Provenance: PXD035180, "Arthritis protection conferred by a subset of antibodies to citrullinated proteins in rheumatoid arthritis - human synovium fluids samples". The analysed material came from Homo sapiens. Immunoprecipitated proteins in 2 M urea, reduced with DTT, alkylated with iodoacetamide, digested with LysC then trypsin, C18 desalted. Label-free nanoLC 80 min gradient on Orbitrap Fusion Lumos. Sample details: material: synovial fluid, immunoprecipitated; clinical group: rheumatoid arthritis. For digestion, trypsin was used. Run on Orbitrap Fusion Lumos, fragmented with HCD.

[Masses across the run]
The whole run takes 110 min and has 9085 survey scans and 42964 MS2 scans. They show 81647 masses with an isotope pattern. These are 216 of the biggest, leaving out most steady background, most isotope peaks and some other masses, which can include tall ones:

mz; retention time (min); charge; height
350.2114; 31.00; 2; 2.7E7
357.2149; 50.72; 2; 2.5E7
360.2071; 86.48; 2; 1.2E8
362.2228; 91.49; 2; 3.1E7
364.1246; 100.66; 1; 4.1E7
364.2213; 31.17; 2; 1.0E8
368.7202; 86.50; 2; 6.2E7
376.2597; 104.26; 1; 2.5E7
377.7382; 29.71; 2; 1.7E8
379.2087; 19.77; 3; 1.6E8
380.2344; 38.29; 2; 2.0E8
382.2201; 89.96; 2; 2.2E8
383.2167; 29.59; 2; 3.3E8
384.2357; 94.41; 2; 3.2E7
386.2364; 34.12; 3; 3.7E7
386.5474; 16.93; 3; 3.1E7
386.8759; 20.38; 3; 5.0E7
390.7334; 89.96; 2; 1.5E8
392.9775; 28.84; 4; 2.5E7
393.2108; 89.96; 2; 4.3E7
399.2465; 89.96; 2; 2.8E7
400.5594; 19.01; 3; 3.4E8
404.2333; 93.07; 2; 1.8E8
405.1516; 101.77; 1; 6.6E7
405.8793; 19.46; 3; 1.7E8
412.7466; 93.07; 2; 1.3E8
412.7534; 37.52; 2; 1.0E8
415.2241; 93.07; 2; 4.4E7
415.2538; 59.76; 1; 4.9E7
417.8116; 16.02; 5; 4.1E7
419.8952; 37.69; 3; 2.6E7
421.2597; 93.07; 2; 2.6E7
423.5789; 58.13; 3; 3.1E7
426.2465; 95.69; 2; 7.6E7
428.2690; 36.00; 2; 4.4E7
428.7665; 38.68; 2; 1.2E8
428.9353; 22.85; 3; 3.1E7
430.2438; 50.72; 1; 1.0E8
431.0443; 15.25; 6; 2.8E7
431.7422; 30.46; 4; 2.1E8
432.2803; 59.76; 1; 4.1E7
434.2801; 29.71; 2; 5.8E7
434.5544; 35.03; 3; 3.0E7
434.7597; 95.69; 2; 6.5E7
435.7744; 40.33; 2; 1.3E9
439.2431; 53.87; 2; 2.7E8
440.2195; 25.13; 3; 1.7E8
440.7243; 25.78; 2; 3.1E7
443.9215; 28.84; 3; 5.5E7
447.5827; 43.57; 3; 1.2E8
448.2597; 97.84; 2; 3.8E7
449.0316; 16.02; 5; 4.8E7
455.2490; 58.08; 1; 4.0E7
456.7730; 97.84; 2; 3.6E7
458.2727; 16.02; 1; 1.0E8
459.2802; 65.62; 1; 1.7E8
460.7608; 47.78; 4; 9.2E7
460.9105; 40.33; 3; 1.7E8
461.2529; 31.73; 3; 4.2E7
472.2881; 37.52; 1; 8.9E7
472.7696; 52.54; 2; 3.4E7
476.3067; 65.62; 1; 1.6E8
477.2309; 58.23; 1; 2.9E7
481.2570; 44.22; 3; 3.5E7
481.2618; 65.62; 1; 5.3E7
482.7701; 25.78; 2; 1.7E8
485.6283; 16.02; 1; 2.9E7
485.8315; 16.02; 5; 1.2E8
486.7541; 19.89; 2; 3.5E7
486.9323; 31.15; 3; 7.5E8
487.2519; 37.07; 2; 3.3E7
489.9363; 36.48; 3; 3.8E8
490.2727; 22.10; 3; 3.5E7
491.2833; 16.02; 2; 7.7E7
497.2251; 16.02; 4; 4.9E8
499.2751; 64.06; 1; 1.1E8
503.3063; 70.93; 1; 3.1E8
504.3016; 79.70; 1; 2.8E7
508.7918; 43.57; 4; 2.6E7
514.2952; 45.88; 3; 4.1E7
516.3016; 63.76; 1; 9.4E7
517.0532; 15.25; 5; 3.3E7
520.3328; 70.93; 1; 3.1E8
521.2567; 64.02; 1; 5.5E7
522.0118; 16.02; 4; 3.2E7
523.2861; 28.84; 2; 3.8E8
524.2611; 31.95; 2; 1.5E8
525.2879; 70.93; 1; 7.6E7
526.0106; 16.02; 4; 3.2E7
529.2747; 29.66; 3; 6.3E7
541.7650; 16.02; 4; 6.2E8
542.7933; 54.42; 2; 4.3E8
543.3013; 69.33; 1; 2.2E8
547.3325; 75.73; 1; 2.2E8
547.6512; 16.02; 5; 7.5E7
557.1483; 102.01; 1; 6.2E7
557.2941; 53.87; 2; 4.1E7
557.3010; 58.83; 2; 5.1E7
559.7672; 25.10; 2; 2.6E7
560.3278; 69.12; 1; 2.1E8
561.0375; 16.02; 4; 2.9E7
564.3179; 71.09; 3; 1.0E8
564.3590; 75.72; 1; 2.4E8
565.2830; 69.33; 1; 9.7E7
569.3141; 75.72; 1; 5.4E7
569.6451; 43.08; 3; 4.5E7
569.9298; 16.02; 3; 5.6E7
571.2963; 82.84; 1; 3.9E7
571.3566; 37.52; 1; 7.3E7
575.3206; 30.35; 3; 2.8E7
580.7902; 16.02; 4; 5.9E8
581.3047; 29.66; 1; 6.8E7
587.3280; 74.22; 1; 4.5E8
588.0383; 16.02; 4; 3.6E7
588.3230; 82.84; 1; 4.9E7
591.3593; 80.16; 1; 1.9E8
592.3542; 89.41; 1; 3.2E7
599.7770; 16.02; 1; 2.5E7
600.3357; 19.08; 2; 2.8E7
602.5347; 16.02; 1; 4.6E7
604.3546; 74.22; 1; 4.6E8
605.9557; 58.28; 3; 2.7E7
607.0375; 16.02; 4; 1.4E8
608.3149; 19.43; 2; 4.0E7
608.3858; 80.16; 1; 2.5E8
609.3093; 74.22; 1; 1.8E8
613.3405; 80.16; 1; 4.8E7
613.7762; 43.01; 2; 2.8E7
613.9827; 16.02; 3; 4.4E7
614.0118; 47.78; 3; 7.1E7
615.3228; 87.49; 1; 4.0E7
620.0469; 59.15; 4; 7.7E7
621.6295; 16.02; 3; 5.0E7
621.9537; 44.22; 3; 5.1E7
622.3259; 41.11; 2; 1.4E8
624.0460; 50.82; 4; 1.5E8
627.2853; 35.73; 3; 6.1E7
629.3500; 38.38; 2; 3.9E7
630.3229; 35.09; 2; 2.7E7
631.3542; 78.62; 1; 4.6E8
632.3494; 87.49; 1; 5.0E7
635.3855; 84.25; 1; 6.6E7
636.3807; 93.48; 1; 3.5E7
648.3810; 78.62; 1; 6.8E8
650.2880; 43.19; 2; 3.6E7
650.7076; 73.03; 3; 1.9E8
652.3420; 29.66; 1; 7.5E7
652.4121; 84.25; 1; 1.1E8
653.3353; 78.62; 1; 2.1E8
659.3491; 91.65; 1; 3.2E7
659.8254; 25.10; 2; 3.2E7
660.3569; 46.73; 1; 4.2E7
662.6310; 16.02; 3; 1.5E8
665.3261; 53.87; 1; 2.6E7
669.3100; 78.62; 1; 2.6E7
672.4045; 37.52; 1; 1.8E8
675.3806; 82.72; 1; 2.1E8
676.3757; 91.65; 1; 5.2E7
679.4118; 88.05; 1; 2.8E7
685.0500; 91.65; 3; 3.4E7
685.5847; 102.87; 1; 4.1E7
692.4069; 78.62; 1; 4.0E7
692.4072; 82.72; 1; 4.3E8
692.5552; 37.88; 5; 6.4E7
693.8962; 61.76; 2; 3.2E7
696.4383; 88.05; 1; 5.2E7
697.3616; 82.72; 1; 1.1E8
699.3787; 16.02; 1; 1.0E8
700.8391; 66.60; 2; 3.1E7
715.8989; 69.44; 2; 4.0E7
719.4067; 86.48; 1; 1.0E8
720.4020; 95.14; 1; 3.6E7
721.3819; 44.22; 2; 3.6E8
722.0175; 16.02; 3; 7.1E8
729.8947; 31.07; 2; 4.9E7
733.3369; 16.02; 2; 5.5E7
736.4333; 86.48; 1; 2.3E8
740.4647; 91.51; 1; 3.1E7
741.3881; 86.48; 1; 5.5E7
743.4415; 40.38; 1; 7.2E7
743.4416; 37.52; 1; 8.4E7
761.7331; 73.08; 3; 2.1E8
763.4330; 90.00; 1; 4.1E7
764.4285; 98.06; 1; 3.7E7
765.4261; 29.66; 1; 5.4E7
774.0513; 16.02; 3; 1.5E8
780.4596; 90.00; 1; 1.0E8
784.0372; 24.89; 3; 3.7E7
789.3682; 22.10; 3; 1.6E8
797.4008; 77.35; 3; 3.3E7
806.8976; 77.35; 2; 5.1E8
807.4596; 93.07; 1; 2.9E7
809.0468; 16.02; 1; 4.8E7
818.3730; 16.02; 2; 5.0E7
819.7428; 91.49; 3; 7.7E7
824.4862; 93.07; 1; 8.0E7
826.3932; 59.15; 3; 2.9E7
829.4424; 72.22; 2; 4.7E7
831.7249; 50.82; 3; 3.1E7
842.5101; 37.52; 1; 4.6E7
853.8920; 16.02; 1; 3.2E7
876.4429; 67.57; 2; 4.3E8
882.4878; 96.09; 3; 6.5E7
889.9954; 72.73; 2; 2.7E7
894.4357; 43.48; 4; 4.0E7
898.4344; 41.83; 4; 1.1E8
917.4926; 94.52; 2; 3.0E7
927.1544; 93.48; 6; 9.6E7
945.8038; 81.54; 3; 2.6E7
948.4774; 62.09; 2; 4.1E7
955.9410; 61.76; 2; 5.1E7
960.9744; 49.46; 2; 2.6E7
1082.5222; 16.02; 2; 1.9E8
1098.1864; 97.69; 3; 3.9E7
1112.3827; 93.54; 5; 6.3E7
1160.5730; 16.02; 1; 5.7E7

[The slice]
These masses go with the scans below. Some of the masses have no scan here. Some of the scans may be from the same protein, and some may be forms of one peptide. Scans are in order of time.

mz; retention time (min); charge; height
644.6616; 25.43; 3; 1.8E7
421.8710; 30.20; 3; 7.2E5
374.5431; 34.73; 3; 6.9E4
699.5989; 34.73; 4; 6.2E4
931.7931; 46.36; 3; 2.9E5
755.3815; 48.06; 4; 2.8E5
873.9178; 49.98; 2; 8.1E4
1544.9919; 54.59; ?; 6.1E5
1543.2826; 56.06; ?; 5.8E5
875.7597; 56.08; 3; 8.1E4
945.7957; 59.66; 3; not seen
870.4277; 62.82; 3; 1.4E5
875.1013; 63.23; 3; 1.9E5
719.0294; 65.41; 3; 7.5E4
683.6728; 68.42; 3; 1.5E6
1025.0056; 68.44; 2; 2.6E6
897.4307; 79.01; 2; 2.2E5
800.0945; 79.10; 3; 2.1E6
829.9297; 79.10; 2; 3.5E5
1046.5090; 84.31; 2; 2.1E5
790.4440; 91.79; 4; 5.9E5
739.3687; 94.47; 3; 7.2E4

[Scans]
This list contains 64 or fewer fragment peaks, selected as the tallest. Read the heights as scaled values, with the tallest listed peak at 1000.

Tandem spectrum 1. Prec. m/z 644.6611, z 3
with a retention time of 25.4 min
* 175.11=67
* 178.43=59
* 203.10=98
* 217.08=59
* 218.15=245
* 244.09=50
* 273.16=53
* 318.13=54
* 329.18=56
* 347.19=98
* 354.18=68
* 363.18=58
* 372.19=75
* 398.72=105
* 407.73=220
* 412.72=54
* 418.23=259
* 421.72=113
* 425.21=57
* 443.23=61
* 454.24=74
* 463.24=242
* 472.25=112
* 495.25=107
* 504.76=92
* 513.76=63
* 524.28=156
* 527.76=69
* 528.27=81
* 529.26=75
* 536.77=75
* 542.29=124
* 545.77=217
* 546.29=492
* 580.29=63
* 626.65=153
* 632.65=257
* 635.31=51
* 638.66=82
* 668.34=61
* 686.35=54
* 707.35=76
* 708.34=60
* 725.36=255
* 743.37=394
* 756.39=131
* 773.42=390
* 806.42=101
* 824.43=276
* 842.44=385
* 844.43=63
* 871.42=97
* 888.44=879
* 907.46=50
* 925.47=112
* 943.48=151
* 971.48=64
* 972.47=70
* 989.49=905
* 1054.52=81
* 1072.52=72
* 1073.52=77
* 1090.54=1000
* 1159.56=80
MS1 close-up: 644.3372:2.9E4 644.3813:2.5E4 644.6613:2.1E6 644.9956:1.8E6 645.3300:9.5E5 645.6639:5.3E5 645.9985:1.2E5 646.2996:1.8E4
ID: EGKQVGSGVTTDQVQAEAK (99%)
Fragment assignments:
m/z 175.11: int TT-CO
m/z 203.10: int TT
m/z 217.08: int TD
m/z 218.15: y(2)
m/z 244.09: int DQ
m/z 318.13: int TTD
m/z 329.18: y(3)-H2O
m/z 347.19: y(3)
m/z 363.18: b(8)-H2O^2
m/z 372.19: b(8)^2
m/z 412.72: b(9)-H2O^2
m/z 418.23: y(4)
m/z 421.72: b(9)^2
m/z 425.21: b(4)-H2O
m/z 443.23: b(4)
m/z 463.24: b(10)-H2O^2
m/z 472.25: b(10)^2
m/z 495.25: y(9)^2
m/z 513.76: b(11)-H2O^2
m/z 524.28: b(5)-H2O
m/z 528.27: y(5)-H2O
m/z 529.26: y(5)-NH3
m/z 536.77: y(10)-H2O^2
m/z 542.29: b(5)
m/z 545.77: y(10)^2
m/z 546.29: y(5)
m/z 580.29: b(12)^2
m/z 635.31: b(13)-H2O^2
m/z 638.66: prec-H2O^3
m/z 668.34: b(7)-H2O
m/z 686.35: b(7)
m/z 725.36: b(8)-H2O
m/z 743.37: b(8)
m/z 756.39: y(7)-NH3
m/z 773.42: y(7)
m/z 824.43: b(9)-H2O
m/z 842.44: b(9)
m/z 871.42: y(8)-NH3
m/z 888.44: y(8)
m/z 925.47: b(10)-H2O
m/z 943.48: b(10)
m/z 971.48: y(9)-H2O
m/z 972.47: y(9)-NH3
m/z 989.49: y(9)
m/z 1072.52: y(10)-H2O
m/z 1073.52: y(10)-NH3
m/z 1090.54: y(10)
m/z 1159.56: b(12)

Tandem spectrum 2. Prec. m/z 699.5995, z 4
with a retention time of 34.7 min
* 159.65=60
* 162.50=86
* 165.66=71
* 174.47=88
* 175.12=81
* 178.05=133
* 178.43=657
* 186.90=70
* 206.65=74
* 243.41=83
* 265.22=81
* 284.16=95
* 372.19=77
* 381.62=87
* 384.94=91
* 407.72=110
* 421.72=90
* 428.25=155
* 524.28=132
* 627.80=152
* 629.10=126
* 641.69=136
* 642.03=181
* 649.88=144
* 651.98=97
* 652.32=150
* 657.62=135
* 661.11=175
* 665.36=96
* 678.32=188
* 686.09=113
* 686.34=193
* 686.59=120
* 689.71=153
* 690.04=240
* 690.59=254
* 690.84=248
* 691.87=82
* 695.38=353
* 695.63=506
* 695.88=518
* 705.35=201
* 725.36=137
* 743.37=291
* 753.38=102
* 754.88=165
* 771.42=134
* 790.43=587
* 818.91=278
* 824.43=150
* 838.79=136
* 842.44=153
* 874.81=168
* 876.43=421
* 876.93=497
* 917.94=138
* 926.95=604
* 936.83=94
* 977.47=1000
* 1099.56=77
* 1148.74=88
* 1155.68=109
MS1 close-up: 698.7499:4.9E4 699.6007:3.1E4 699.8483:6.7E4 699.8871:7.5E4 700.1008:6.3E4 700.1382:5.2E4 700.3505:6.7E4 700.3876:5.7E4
Relative to scan 1, the neutral mass is about 863.41 Da heavier. The peaks in common include scan 1's b(7), b(8), b(8)^2, b(9) and b(9)^2. Shifted by that mass, divided by the ion's charge: scan 1's y(9)^2 to 926.95 (y(17)^2 here), y(10)^2 to 977.47 (y(18)^2 here).
ID: EGKQVGSGVTTDQVQAEAKESGPTTYK (90%)
Fragment assignments:
m/z 372.19: b(8)^2
m/z 421.72: b(9)^2
m/z 524.28: b(5)-H2O
m/z 651.98: y(18)^3
m/z 652.32: y(18)^3 iso1
m/z 686.34: b(7)
m/z 705.35: y(13)^2
m/z 725.36: b(8)-H2O
m/z 743.37: b(8)
m/z 753.38: y(7)
m/z 754.88: y(14)^2
m/z 818.91: y(15)^2
m/z 824.43: b(9)-H2O
m/z 842.44: b(9)
m/z 876.43: y(16)^2
m/z 876.93: y(16)^2 iso1
m/z 917.94: y(17)-H2O^2
m/z 926.95: y(17)^2
m/z 977.47: y(18)^2

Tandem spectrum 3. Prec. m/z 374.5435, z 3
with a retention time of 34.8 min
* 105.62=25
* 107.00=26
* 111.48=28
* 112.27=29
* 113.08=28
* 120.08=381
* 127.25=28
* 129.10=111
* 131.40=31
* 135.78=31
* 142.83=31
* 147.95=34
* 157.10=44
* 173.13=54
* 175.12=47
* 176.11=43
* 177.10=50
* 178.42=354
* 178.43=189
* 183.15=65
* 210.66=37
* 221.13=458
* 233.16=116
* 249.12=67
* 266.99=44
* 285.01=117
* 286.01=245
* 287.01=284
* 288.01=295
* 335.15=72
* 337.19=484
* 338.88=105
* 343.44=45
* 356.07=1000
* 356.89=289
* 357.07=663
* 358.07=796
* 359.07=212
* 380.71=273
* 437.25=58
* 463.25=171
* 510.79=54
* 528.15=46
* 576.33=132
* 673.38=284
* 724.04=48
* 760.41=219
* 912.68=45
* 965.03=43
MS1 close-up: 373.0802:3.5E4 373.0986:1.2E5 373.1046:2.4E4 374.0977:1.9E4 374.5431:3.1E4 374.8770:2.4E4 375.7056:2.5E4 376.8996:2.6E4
ID: TFISPIKC(cam)R (99%)
Fragment assignments:
m/z 120.08: imm. F
m/z 175.12: y(1)
m/z 221.13: a(2)
m/z 249.12: b(2)
m/z 335.15: y(2)
m/z 337.19: y(5)^2
m/z 380.71: y(6)^2
m/z 437.25: y(7)^2
m/z 463.25: y(3)
m/z 510.79: y(8)^2
m/z 576.33: y(4)
m/z 673.38: y(5)
m/z 760.41: y(6)

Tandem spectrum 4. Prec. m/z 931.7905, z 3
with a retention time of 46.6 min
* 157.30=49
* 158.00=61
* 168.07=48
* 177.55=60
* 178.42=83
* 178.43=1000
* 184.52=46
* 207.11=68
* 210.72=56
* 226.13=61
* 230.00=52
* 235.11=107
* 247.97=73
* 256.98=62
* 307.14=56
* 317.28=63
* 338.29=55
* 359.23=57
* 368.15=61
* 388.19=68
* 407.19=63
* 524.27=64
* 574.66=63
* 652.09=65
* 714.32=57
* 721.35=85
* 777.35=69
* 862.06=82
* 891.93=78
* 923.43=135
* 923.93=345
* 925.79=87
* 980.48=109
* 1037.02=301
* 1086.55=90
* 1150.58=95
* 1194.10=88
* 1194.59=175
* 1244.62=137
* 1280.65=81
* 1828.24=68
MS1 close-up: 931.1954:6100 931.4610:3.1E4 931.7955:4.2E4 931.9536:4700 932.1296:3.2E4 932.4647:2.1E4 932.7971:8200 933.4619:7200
ID: YAATSQVLLPSKDVM(ox)Q(deam)GTDEHVVC(cam)K (70%)
Fragment assignments:
m/z 207.11: a(2)
m/z 235.11: b(2)
m/z 307.14: y(2)
m/z 388.19: int ATSQ
m/z 407.19: b(4)
m/z 891.93: y(16)-CH4SO^2
m/z 923.93: y(16)^2
m/z 925.79: prec-H2O^3
m/z 980.48: y(17)^2
m/z 1037.02: y(18)^2
m/z 1086.55: y(19)^2
m/z 1150.58: y(20)^2
m/z 1194.10: y(21)^2
m/z 1194.59: b(22)^2
m/z 1244.62: y(22)^2

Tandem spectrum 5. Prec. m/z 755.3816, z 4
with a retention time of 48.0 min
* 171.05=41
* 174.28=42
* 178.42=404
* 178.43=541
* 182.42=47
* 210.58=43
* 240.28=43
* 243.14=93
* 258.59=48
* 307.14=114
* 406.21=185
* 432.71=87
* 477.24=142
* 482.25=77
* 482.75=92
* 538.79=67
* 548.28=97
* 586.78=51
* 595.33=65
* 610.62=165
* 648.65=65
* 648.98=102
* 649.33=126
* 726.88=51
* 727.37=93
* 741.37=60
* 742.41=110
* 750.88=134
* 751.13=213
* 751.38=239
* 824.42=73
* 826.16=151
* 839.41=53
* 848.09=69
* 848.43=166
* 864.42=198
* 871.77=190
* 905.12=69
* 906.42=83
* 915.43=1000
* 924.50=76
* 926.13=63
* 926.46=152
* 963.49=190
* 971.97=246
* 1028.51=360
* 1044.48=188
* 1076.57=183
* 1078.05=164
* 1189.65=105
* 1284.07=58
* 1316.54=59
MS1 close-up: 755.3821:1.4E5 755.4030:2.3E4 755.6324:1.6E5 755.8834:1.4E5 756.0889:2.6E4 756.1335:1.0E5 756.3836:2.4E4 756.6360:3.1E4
ID: GGKYAATSQVLLPSKDVMQGTDEHVVC(cam)K (90%)
Fragment assignments:
m/z 243.14: b(3)
m/z 307.14: y(2)
m/z 406.21: b(4)
m/z 432.71: b(9)^2
m/z 477.24: b(5)
m/z 482.25: b(10)^2
m/z 482.75: b(10)^2 iso1
m/z 538.79: b(11)^2
m/z 548.28: b(6)
m/z 595.33: b(12)^2
m/z 610.62: y(16)^3
m/z 649.33: b(7)
m/z 750.88: prec-H2O^4
m/z 751.13: prec-NH3^4
m/z 751.38: prec-NH3^4 iso1
m/z 824.42: y(22)^3
m/z 848.09: y(23)^3
m/z 848.43: y(23)^3 iso1
m/z 864.42: b(9)
m/z 871.77: b(25)^3
m/z 906.42: y(16)-H2O^2
m/z 915.43: y(16)^2
m/z 926.13: y(25)^3
m/z 926.46: y(25)^3 iso1
m/z 963.49: b(10)
m/z 971.97: y(17)^2
m/z 1028.51: y(18)^2
m/z 1044.48: y(9)
m/z 1076.57: b(11)
m/z 1078.05: y(19)^2
m/z 1189.65: b(12)

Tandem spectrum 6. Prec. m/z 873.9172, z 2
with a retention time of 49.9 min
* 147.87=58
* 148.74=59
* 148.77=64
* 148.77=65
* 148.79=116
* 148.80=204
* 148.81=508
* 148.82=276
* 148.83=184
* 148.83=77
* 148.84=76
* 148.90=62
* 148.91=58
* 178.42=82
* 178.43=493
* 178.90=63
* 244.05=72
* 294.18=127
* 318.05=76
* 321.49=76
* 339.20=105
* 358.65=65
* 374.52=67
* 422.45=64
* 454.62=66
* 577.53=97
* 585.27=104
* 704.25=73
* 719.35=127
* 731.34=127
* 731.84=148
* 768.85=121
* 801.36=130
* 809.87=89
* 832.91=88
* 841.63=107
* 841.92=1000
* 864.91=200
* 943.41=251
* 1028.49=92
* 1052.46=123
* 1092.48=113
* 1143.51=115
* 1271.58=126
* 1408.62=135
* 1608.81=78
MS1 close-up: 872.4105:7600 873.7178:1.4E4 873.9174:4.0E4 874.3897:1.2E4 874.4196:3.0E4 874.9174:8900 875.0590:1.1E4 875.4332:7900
ID: PIQHQDWM(ox)SGKEFK (75%); or PIQHQDW(ox)MSGKEFK (20%)
Fragment assignments (best match):
m/z 294.18: y(2)
m/z 339.20: b(3)
m/z 719.35: b(6)
m/z 768.85: y(12)^2
m/z 841.92: prec-CH4SO^2
m/z 864.91: prec-H2O^2
m/z 1028.49: y(8)
m/z 1052.46: b(8)
m/z 1143.51: y(9)
m/z 1271.58: y(10)
m/z 1408.62: y(11)

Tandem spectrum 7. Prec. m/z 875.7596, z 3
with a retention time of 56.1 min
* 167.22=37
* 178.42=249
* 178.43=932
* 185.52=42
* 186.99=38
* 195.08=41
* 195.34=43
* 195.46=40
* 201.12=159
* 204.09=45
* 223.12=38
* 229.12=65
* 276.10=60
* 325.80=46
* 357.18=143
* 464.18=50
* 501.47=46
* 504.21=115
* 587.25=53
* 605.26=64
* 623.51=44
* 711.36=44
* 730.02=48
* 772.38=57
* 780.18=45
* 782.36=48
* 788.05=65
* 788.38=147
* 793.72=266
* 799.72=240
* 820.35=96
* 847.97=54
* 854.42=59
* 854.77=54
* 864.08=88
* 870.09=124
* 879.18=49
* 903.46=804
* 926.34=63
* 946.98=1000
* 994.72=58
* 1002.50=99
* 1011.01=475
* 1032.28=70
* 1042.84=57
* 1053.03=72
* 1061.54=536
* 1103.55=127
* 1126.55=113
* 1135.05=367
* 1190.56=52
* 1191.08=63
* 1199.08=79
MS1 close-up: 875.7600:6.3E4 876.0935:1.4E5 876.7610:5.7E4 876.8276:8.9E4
ID: DIQM(ox)TQTPSSLSASLGDRVSISC(cam)R (90%)
Fragment assignments:
m/z 201.12: a(2)
m/z 229.12: b(2)
m/z 276.10: int QM(ox)
m/z 357.18: b(3)
m/z 504.21: b(4)
m/z 587.25: b(5)-H2O
m/z 605.26: b(5)
m/z 799.72: y(22)^3
m/z 854.42: prec-CH4SO^3
m/z 870.09: prec-NH3^3
m/z 946.98: y(18)^2
m/z 1011.01: y(19)^2
m/z 1053.03: y(20)-NH3^2
m/z 1061.54: y(20)^2
m/z 1135.05: y(21)^2
m/z 1190.56: y(22)-NH3^2
m/z 1199.08: y(22)^2

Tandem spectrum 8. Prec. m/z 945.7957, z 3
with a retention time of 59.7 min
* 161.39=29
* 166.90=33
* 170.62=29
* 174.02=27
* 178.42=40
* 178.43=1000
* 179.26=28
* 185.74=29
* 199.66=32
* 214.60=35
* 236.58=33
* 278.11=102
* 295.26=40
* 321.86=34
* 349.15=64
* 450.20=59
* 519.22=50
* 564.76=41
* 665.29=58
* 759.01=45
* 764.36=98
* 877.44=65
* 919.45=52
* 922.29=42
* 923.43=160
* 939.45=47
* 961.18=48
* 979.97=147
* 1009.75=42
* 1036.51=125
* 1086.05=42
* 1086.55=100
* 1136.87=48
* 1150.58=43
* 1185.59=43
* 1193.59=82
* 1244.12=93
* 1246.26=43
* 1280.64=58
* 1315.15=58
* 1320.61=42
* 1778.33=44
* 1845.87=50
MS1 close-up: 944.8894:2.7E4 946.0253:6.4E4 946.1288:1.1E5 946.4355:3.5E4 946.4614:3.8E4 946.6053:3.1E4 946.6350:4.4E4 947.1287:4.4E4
ID: (carb)-YAATSQVLLPSKDVM(ox)QGTDEHVVC(cam)K (40%)
Fragment assignments:
m/z 278.11: b(2)
m/z 349.15: b(3)
m/z 450.20: b(4)
m/z 519.22: b(5)-H2O
m/z 665.29: b(6)
m/z 764.36: b(7)
m/z 877.44: b(8)
m/z 923.43: y(16)^2
m/z 979.97: y(17)^2
m/z 1036.51: y(18)^2
m/z 1086.05: y(19)^2
m/z 1086.55: y(19)^2 iso1
m/z 1193.59: y(21)^2
m/z 1244.12: y(22)^2
m/z 1315.15: y(24)^2

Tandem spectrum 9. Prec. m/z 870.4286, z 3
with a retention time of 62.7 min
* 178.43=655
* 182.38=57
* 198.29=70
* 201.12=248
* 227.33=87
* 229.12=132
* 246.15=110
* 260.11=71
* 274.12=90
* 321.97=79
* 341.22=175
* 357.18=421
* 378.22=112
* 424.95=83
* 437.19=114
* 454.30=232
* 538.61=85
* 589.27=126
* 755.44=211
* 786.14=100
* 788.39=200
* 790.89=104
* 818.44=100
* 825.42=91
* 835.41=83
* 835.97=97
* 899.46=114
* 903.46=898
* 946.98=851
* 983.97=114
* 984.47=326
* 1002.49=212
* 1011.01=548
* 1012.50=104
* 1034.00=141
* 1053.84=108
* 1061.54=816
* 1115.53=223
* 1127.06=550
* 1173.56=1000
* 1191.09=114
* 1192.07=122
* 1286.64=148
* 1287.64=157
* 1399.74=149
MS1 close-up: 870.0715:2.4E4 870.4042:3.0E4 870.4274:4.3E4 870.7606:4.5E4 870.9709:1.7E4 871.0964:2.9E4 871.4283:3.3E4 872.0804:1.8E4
Relative to scan 7, the neutral mass is about 15.99 Da lighter. Shared peaks include that scan's b(2), b(3), y(18)^2, y(19)^2 and y(20)^2. Shifted by that mass, divided by the ion's charge: scan 7's b(5) to 589.27, y(21)^2 to 1127.06, y(22)^2 to 1191.09.
ID: DIQMTQTPSSLSASLGDRVSISC(cam)R (60%)
Fragment assignments:
m/z 201.12: a(2)
m/z 229.12: b(2)
m/z 357.18: b(3)
m/z 589.27: b(5)
m/z 946.98: y(18)^2
m/z 1002.49: y(19)-NH3^2
m/z 1011.01: y(19)^2
m/z 1061.54: y(20)^2
m/z 1127.06: y(21)^2
m/z 1191.09: y(22)^2

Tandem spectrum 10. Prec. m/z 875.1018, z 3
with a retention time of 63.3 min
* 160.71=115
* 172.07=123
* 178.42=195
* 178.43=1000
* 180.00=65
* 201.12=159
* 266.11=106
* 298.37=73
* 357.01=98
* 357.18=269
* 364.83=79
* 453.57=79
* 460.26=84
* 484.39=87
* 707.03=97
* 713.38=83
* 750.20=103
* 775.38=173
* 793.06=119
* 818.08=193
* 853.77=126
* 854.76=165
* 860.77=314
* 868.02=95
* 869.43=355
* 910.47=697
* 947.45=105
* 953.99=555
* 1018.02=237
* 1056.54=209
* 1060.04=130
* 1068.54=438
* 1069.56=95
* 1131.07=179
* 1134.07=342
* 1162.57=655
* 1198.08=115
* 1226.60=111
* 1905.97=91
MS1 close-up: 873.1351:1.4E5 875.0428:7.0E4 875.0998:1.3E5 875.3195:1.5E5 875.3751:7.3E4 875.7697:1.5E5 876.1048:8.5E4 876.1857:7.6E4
ID: no peptide assigned

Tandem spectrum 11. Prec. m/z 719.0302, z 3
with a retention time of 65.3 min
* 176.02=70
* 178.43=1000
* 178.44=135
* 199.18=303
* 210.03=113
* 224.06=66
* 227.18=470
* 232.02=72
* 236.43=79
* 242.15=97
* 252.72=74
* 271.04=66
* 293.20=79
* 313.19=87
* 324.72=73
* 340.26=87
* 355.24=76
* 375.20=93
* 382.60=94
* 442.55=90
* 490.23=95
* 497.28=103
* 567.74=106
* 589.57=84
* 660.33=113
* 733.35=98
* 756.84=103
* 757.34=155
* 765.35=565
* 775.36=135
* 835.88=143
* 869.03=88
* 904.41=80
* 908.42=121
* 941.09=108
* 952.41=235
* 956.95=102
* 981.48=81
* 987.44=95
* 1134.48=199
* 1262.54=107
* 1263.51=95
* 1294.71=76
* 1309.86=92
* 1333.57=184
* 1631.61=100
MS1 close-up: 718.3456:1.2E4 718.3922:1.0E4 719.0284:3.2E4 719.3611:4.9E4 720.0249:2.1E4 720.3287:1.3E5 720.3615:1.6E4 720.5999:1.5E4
ID: ILLQGTPVAQM(ox)T(-h2o)EDAVDAER (80%); or ILLQGTPVAQM(ox)TE(-h2o)DAVDAER (5%)
Fragment assignments (best match):
m/z 199.18: a(2)
m/z 227.18: b(2)
m/z 242.15: int LQ
m/z 340.26: b(3)
m/z 355.24: int LLQ
m/z 375.20: y(3)
m/z 490.23: y(4)
m/z 567.74: y(10)^2
m/z 660.33: y(6)
m/z 733.35: y(14)-CH4SO^2
m/z 756.84: y(14)-NH3^2
m/z 757.34: y(7)-H2O
m/z 765.35: y(14)^2
m/z 775.36: y(7)
m/z 835.88: y(16)-NH3^2
m/z 904.41: y(8)
m/z 908.42: y(17)^2
m/z 987.44: y(9)
m/z 1134.48: y(10)
m/z 1262.54: y(11)
m/z 1333.57: y(12)

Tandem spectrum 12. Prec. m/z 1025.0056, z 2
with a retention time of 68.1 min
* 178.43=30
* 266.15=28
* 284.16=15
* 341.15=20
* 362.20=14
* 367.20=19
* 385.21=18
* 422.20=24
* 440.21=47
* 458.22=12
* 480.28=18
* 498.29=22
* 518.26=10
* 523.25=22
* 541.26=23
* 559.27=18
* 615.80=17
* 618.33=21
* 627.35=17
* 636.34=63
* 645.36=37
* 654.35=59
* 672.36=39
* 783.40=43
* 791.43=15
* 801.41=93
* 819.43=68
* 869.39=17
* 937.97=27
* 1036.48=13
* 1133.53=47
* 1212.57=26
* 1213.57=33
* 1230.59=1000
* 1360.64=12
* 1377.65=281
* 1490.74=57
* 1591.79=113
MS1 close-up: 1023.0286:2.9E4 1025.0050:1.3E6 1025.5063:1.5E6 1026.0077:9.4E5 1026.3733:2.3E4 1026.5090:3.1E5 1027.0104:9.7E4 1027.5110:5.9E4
ID: SSPSVTLFPPSSEELETNK (90%)
Fragment assignments:
m/z 266.15: int PSV-H2O
m/z 284.16: int PSV
m/z 341.15: b(4)-H2O
m/z 362.20: y(3)
m/z 385.21: int PSVT
m/z 440.21: b(5)-H2O
m/z 458.22: b(5)
m/z 498.29: int PSVTL
m/z 541.26: b(6)-H2O
m/z 559.27: b(6)
m/z 615.80: y(11)^2
m/z 645.36: int PSVTLF
m/z 654.35: b(7)-H2O
m/z 672.36: b(7)
m/z 791.43: a(8)
m/z 801.41: b(8)-H2O
m/z 819.43: b(8)
m/z 937.97: y(17)^2
m/z 1036.48: y(9)
m/z 1133.53: y(10)
m/z 1212.57: y(11)-H2O
m/z 1213.57: y(11)-NH3
m/z 1230.59: y(11)
m/z 1360.64: y(12)-NH3
m/z 1377.65: y(12)
m/z 1490.74: y(13)
m/z 1591.79: y(14)

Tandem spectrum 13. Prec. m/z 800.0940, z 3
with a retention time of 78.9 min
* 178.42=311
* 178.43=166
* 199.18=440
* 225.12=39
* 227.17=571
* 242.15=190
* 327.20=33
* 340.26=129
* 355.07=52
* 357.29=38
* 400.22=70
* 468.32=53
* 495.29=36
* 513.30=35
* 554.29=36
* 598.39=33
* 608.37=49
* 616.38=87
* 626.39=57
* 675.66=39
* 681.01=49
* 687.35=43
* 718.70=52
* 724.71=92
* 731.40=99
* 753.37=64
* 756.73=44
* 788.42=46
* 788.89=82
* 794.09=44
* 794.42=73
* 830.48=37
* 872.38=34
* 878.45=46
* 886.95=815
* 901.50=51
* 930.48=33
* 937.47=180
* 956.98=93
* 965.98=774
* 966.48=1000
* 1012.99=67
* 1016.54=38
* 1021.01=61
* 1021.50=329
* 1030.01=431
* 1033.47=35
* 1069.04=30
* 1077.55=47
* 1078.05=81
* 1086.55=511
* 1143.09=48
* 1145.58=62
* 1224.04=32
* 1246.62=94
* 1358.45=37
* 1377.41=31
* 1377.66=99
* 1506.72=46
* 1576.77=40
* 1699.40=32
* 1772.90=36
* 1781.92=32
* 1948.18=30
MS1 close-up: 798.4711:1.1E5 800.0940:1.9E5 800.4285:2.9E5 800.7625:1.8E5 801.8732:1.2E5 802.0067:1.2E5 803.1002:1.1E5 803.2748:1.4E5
ID: ILLQGTPVAQMTEDAVDAERLK (99%)
Fragment assignments:
m/z 199.18: a(2)
m/z 227.17: b(2)
m/z 242.15: int LQ
m/z 340.26: b(3)
m/z 400.22: int LQGT
m/z 468.32: b(4)
m/z 598.39: a(6)
m/z 608.37: b(6)-H2O
m/z 616.38: y(5)
m/z 626.39: b(6)
m/z 724.71: y(20)^3
m/z 731.40: y(6)
m/z 753.37: y(13)^2
m/z 788.89: y(14)^2
m/z 794.09: prec-H2O^3
m/z 794.42: prec-NH3^3
m/z 830.48: y(7)
m/z 886.95: y(16)^2
m/z 901.50: y(8)
m/z 937.47: y(17)^2
m/z 956.98: y(18)-H2O^2
m/z 965.98: y(18)^2
m/z 966.48: y(18)^2 iso1
m/z 1016.54: y(9)
m/z 1021.01: y(19)-H2O^2
m/z 1021.50: y(19)-NH3^2
m/z 1030.01: y(19)^2
m/z 1077.55: y(20)-H2O^2
m/z 1078.05: y(20)-NH3^2
m/z 1086.55: y(20)^2
m/z 1143.09: y(21)^2
m/z 1145.58: y(10)
m/z 1246.62: y(11)
m/z 1377.66: y(12)
m/z 1576.77: y(14)
m/z 1772.90: y(16)

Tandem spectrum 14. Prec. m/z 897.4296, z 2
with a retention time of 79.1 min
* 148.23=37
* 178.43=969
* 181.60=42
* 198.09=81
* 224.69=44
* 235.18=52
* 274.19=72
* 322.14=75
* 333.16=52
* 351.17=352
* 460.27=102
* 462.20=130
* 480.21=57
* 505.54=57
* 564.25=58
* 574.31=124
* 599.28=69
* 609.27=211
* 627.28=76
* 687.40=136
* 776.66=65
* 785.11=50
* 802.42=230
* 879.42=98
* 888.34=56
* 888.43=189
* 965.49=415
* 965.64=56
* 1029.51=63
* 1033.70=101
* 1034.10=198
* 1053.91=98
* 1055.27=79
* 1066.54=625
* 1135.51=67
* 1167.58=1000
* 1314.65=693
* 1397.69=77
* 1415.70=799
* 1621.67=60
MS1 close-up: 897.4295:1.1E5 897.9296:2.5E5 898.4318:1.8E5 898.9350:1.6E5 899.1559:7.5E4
ID: none found

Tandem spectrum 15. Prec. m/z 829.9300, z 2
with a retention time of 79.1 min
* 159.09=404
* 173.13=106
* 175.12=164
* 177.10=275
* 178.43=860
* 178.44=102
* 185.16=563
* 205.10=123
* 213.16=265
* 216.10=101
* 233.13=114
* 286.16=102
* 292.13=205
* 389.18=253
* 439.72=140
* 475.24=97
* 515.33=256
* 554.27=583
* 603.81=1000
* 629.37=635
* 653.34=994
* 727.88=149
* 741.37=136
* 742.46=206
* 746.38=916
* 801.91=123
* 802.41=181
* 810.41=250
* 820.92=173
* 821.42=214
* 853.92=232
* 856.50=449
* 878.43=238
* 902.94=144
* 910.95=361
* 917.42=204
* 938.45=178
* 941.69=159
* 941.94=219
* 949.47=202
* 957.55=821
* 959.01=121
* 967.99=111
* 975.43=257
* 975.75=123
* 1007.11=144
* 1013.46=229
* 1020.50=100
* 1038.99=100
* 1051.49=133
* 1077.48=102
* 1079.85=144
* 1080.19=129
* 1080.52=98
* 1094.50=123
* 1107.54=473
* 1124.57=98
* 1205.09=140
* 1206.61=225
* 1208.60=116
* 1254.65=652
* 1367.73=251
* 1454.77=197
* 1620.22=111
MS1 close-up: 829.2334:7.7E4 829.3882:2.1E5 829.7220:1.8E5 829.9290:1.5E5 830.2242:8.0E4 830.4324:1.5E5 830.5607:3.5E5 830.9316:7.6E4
ID: GFSLD(-h2o)EATNLNGGLLR (55%); or GFSLDE(-h2o)ATNLNGGLLR (35%)
Fragment assignments (best match):
m/z 175.12: y(1)
m/z 177.10: a(2)
m/z 205.10: b(2)
m/z 292.13: b(3)
m/z 515.33: y(5)
m/z 629.37: y(6)
m/z 727.88: y(14)^2
m/z 742.46: y(7)
m/z 820.92: prec-H2O^2
m/z 821.42: prec-NH3^2
m/z 856.50: y(8)
m/z 957.55: y(9)
m/z 1013.46: b(10)-NH3
m/z 1254.65: y(12)
m/z 1367.73: y(13)
m/z 1454.77: y(14)

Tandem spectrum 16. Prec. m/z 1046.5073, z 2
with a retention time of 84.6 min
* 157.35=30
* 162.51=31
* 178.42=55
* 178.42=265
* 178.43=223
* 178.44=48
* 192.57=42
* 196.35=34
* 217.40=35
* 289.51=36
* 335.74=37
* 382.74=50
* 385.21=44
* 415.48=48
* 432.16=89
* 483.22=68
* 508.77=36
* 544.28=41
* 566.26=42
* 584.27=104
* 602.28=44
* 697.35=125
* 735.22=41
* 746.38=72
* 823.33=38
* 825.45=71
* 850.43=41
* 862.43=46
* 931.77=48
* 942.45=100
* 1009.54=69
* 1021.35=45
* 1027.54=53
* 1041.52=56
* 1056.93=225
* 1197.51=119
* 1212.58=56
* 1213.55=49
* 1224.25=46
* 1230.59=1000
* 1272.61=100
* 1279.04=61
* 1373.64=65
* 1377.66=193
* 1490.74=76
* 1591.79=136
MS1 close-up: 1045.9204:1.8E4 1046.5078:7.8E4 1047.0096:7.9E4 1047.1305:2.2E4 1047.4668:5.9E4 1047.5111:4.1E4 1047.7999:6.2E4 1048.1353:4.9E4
ID: (carb)-SSPSVTLFPPSSEELETNK (35%)
Fragment assignments:
m/z 385.21: int PSVT
m/z 483.22: b(5)-H2O
m/z 584.27: b(6)-H2O
m/z 602.28: b(6)
m/z 697.35: b(7)-H2O
m/z 862.43: b(8)
m/z 1212.58: b(12)-H2O
m/z 1213.55: y(11)-NH3
m/z 1377.66: y(12)
m/z 1490.74: y(13)
m/z 1591.79: y(14)

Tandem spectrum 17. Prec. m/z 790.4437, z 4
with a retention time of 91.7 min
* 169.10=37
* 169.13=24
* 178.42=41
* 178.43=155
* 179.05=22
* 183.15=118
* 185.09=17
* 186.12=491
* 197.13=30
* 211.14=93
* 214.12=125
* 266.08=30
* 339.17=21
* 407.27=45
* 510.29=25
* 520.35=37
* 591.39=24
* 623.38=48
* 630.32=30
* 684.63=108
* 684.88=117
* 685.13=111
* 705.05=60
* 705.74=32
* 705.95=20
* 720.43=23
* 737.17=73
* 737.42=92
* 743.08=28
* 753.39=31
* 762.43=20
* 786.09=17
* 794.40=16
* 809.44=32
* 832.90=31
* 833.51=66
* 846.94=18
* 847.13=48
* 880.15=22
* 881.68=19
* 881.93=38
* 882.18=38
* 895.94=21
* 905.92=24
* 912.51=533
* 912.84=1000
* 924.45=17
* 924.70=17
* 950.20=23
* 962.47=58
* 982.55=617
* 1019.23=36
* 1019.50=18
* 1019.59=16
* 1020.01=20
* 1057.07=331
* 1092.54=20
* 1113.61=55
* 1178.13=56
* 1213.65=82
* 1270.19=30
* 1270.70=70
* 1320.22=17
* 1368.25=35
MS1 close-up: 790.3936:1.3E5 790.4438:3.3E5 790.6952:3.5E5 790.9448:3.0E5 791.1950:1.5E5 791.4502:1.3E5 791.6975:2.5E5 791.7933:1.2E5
ID: NVPLPVIAELPPKVSVFVPPRDGFFGNPR (90%)
Fragment assignments:
m/z 169.13: int VP-CO
m/z 183.15: int PL-CO
m/z 186.12: a(2)
m/z 197.13: int VP
m/z 211.14: int PL
m/z 214.12: b(2)
m/z 407.27: int VPLP
m/z 510.29: int PVIAE
m/z 520.35: int PLPVI
m/z 591.39: int PLPVIA
m/z 623.38: int PVIAEL
m/z 630.32: y(11)^2
m/z 705.05: y(19)^3
m/z 737.17: y(27)^4
m/z 737.42: y(27)^4 iso1
m/z 753.39: y(13)^2
m/z 794.40: y(7)
m/z 809.44: y(22)^3
m/z 847.13: y(23)^3
m/z 880.15: y(24)^3
m/z 912.51: y(25)^3
m/z 912.84: y(25)^3 iso1
m/z 950.20: y(26)^3
m/z 982.55: y(27)^3
m/z 1057.07: y(19)^2
m/z 1113.61: y(20)^2
m/z 1178.13: y(21)^2
m/z 1213.65: y(22)^2
m/z 1270.19: y(23)^2
m/z 1270.70: y(23)^2 iso1
m/z 1368.25: y(25)^2

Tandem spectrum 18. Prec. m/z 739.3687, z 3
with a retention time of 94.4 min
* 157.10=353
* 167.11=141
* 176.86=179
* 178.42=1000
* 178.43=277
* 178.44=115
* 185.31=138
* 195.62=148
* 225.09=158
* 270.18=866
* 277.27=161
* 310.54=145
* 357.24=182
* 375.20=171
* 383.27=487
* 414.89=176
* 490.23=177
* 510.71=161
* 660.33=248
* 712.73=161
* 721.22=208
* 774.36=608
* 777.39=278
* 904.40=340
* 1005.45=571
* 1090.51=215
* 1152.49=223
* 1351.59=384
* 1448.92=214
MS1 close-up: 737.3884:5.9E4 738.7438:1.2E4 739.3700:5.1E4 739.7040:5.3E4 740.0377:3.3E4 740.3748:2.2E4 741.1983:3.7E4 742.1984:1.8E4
ID: (carb)-ILLQGTPVAQM(ox)TEDAVDAER (90%)
Fragment assignments:
m/z 157.10: b(1)
m/z 270.18: b(2)
m/z 375.20: y(3)
m/z 383.27: b(3)
m/z 490.23: y(4)
m/z 660.33: y(6)
m/z 774.36: y(14)^2
m/z 904.40: y(8)
m/z 1005.45: y(9)
m/z 1152.49: y(10)
m/z 1351.59: y(12)

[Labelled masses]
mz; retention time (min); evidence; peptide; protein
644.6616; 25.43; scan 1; EGKQVGSGVTTDQVQAEAK; IGHM (or a close relative)
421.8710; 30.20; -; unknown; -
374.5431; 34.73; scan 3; TFISPIKC(cam)R; C3
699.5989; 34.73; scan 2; EGKQVGSGVTTDQVQAEAKESGPTTYK; IGHM (or a close relative)
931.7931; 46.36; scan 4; YAATSQVLLPSKDVM(ox)Q(deam)GTDEHVVC(cam)K (uncertain); IGHM, if the peptide is right
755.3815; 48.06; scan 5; GGKYAATSQVLLPSKDVMQGTDEHVVC(cam)K; IGHM
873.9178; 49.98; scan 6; PIQHQDWM(ox)SGKEFK (site uncertain); -
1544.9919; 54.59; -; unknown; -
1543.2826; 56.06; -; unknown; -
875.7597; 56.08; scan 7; DIQM(ox)TQTPSSLSASLGDRVSISC(cam)R; -
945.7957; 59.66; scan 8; (carb)-YAATSQVLLPSKDVM(ox)QGTDEHVVC(cam)K (only a guess); IGHM, if the peptide is right
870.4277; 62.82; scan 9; DIQMTQTPSSLSASLGDRVSISC(cam)R (uncertain); -
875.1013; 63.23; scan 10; unknown; -
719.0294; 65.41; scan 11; ILLQGTPVAQM(ox)T(-h2o)EDAVDAER (site uncertain); C3
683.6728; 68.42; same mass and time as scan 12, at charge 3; SSPSVTLFPPSSEELETNK; -
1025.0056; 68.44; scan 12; SSPSVTLFPPSSEELETNK; -
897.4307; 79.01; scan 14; unknown; -
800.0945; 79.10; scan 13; ILLQGTPVAQMTEDAVDAERLK; C3
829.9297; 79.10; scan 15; GFSLD(-h2o)EATNLNGGLLR (site uncertain); ITIH1
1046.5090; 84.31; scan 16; (carb)-SSPSVTLFPPSSEELETNK (only a guess); -
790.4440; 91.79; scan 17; NVPLPVIAELPPKVSVFVPPRDGFFGNPR; IGHM (or a close relative)
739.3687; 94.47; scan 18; (carb)-ILLQGTPVAQM(ox)TEDAVDAER; C3

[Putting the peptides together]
- Scans 1, 2, 5 and 17: 4 peptides of Immunoglobulin heavy constant mu (IGHM, P01871). These scans cover residues 62-89, 100-128 and 151-177 of its 474 residues. 3 of the peptides could also come from a close relative. Scans 4 and 8 may belong here too.
- Scans 3, 11, 13 and 18: 3 peptides of Complement C3 (C3, P01024). These scans cover residues 980-1001 and 1583-1591 of its 1663 residues.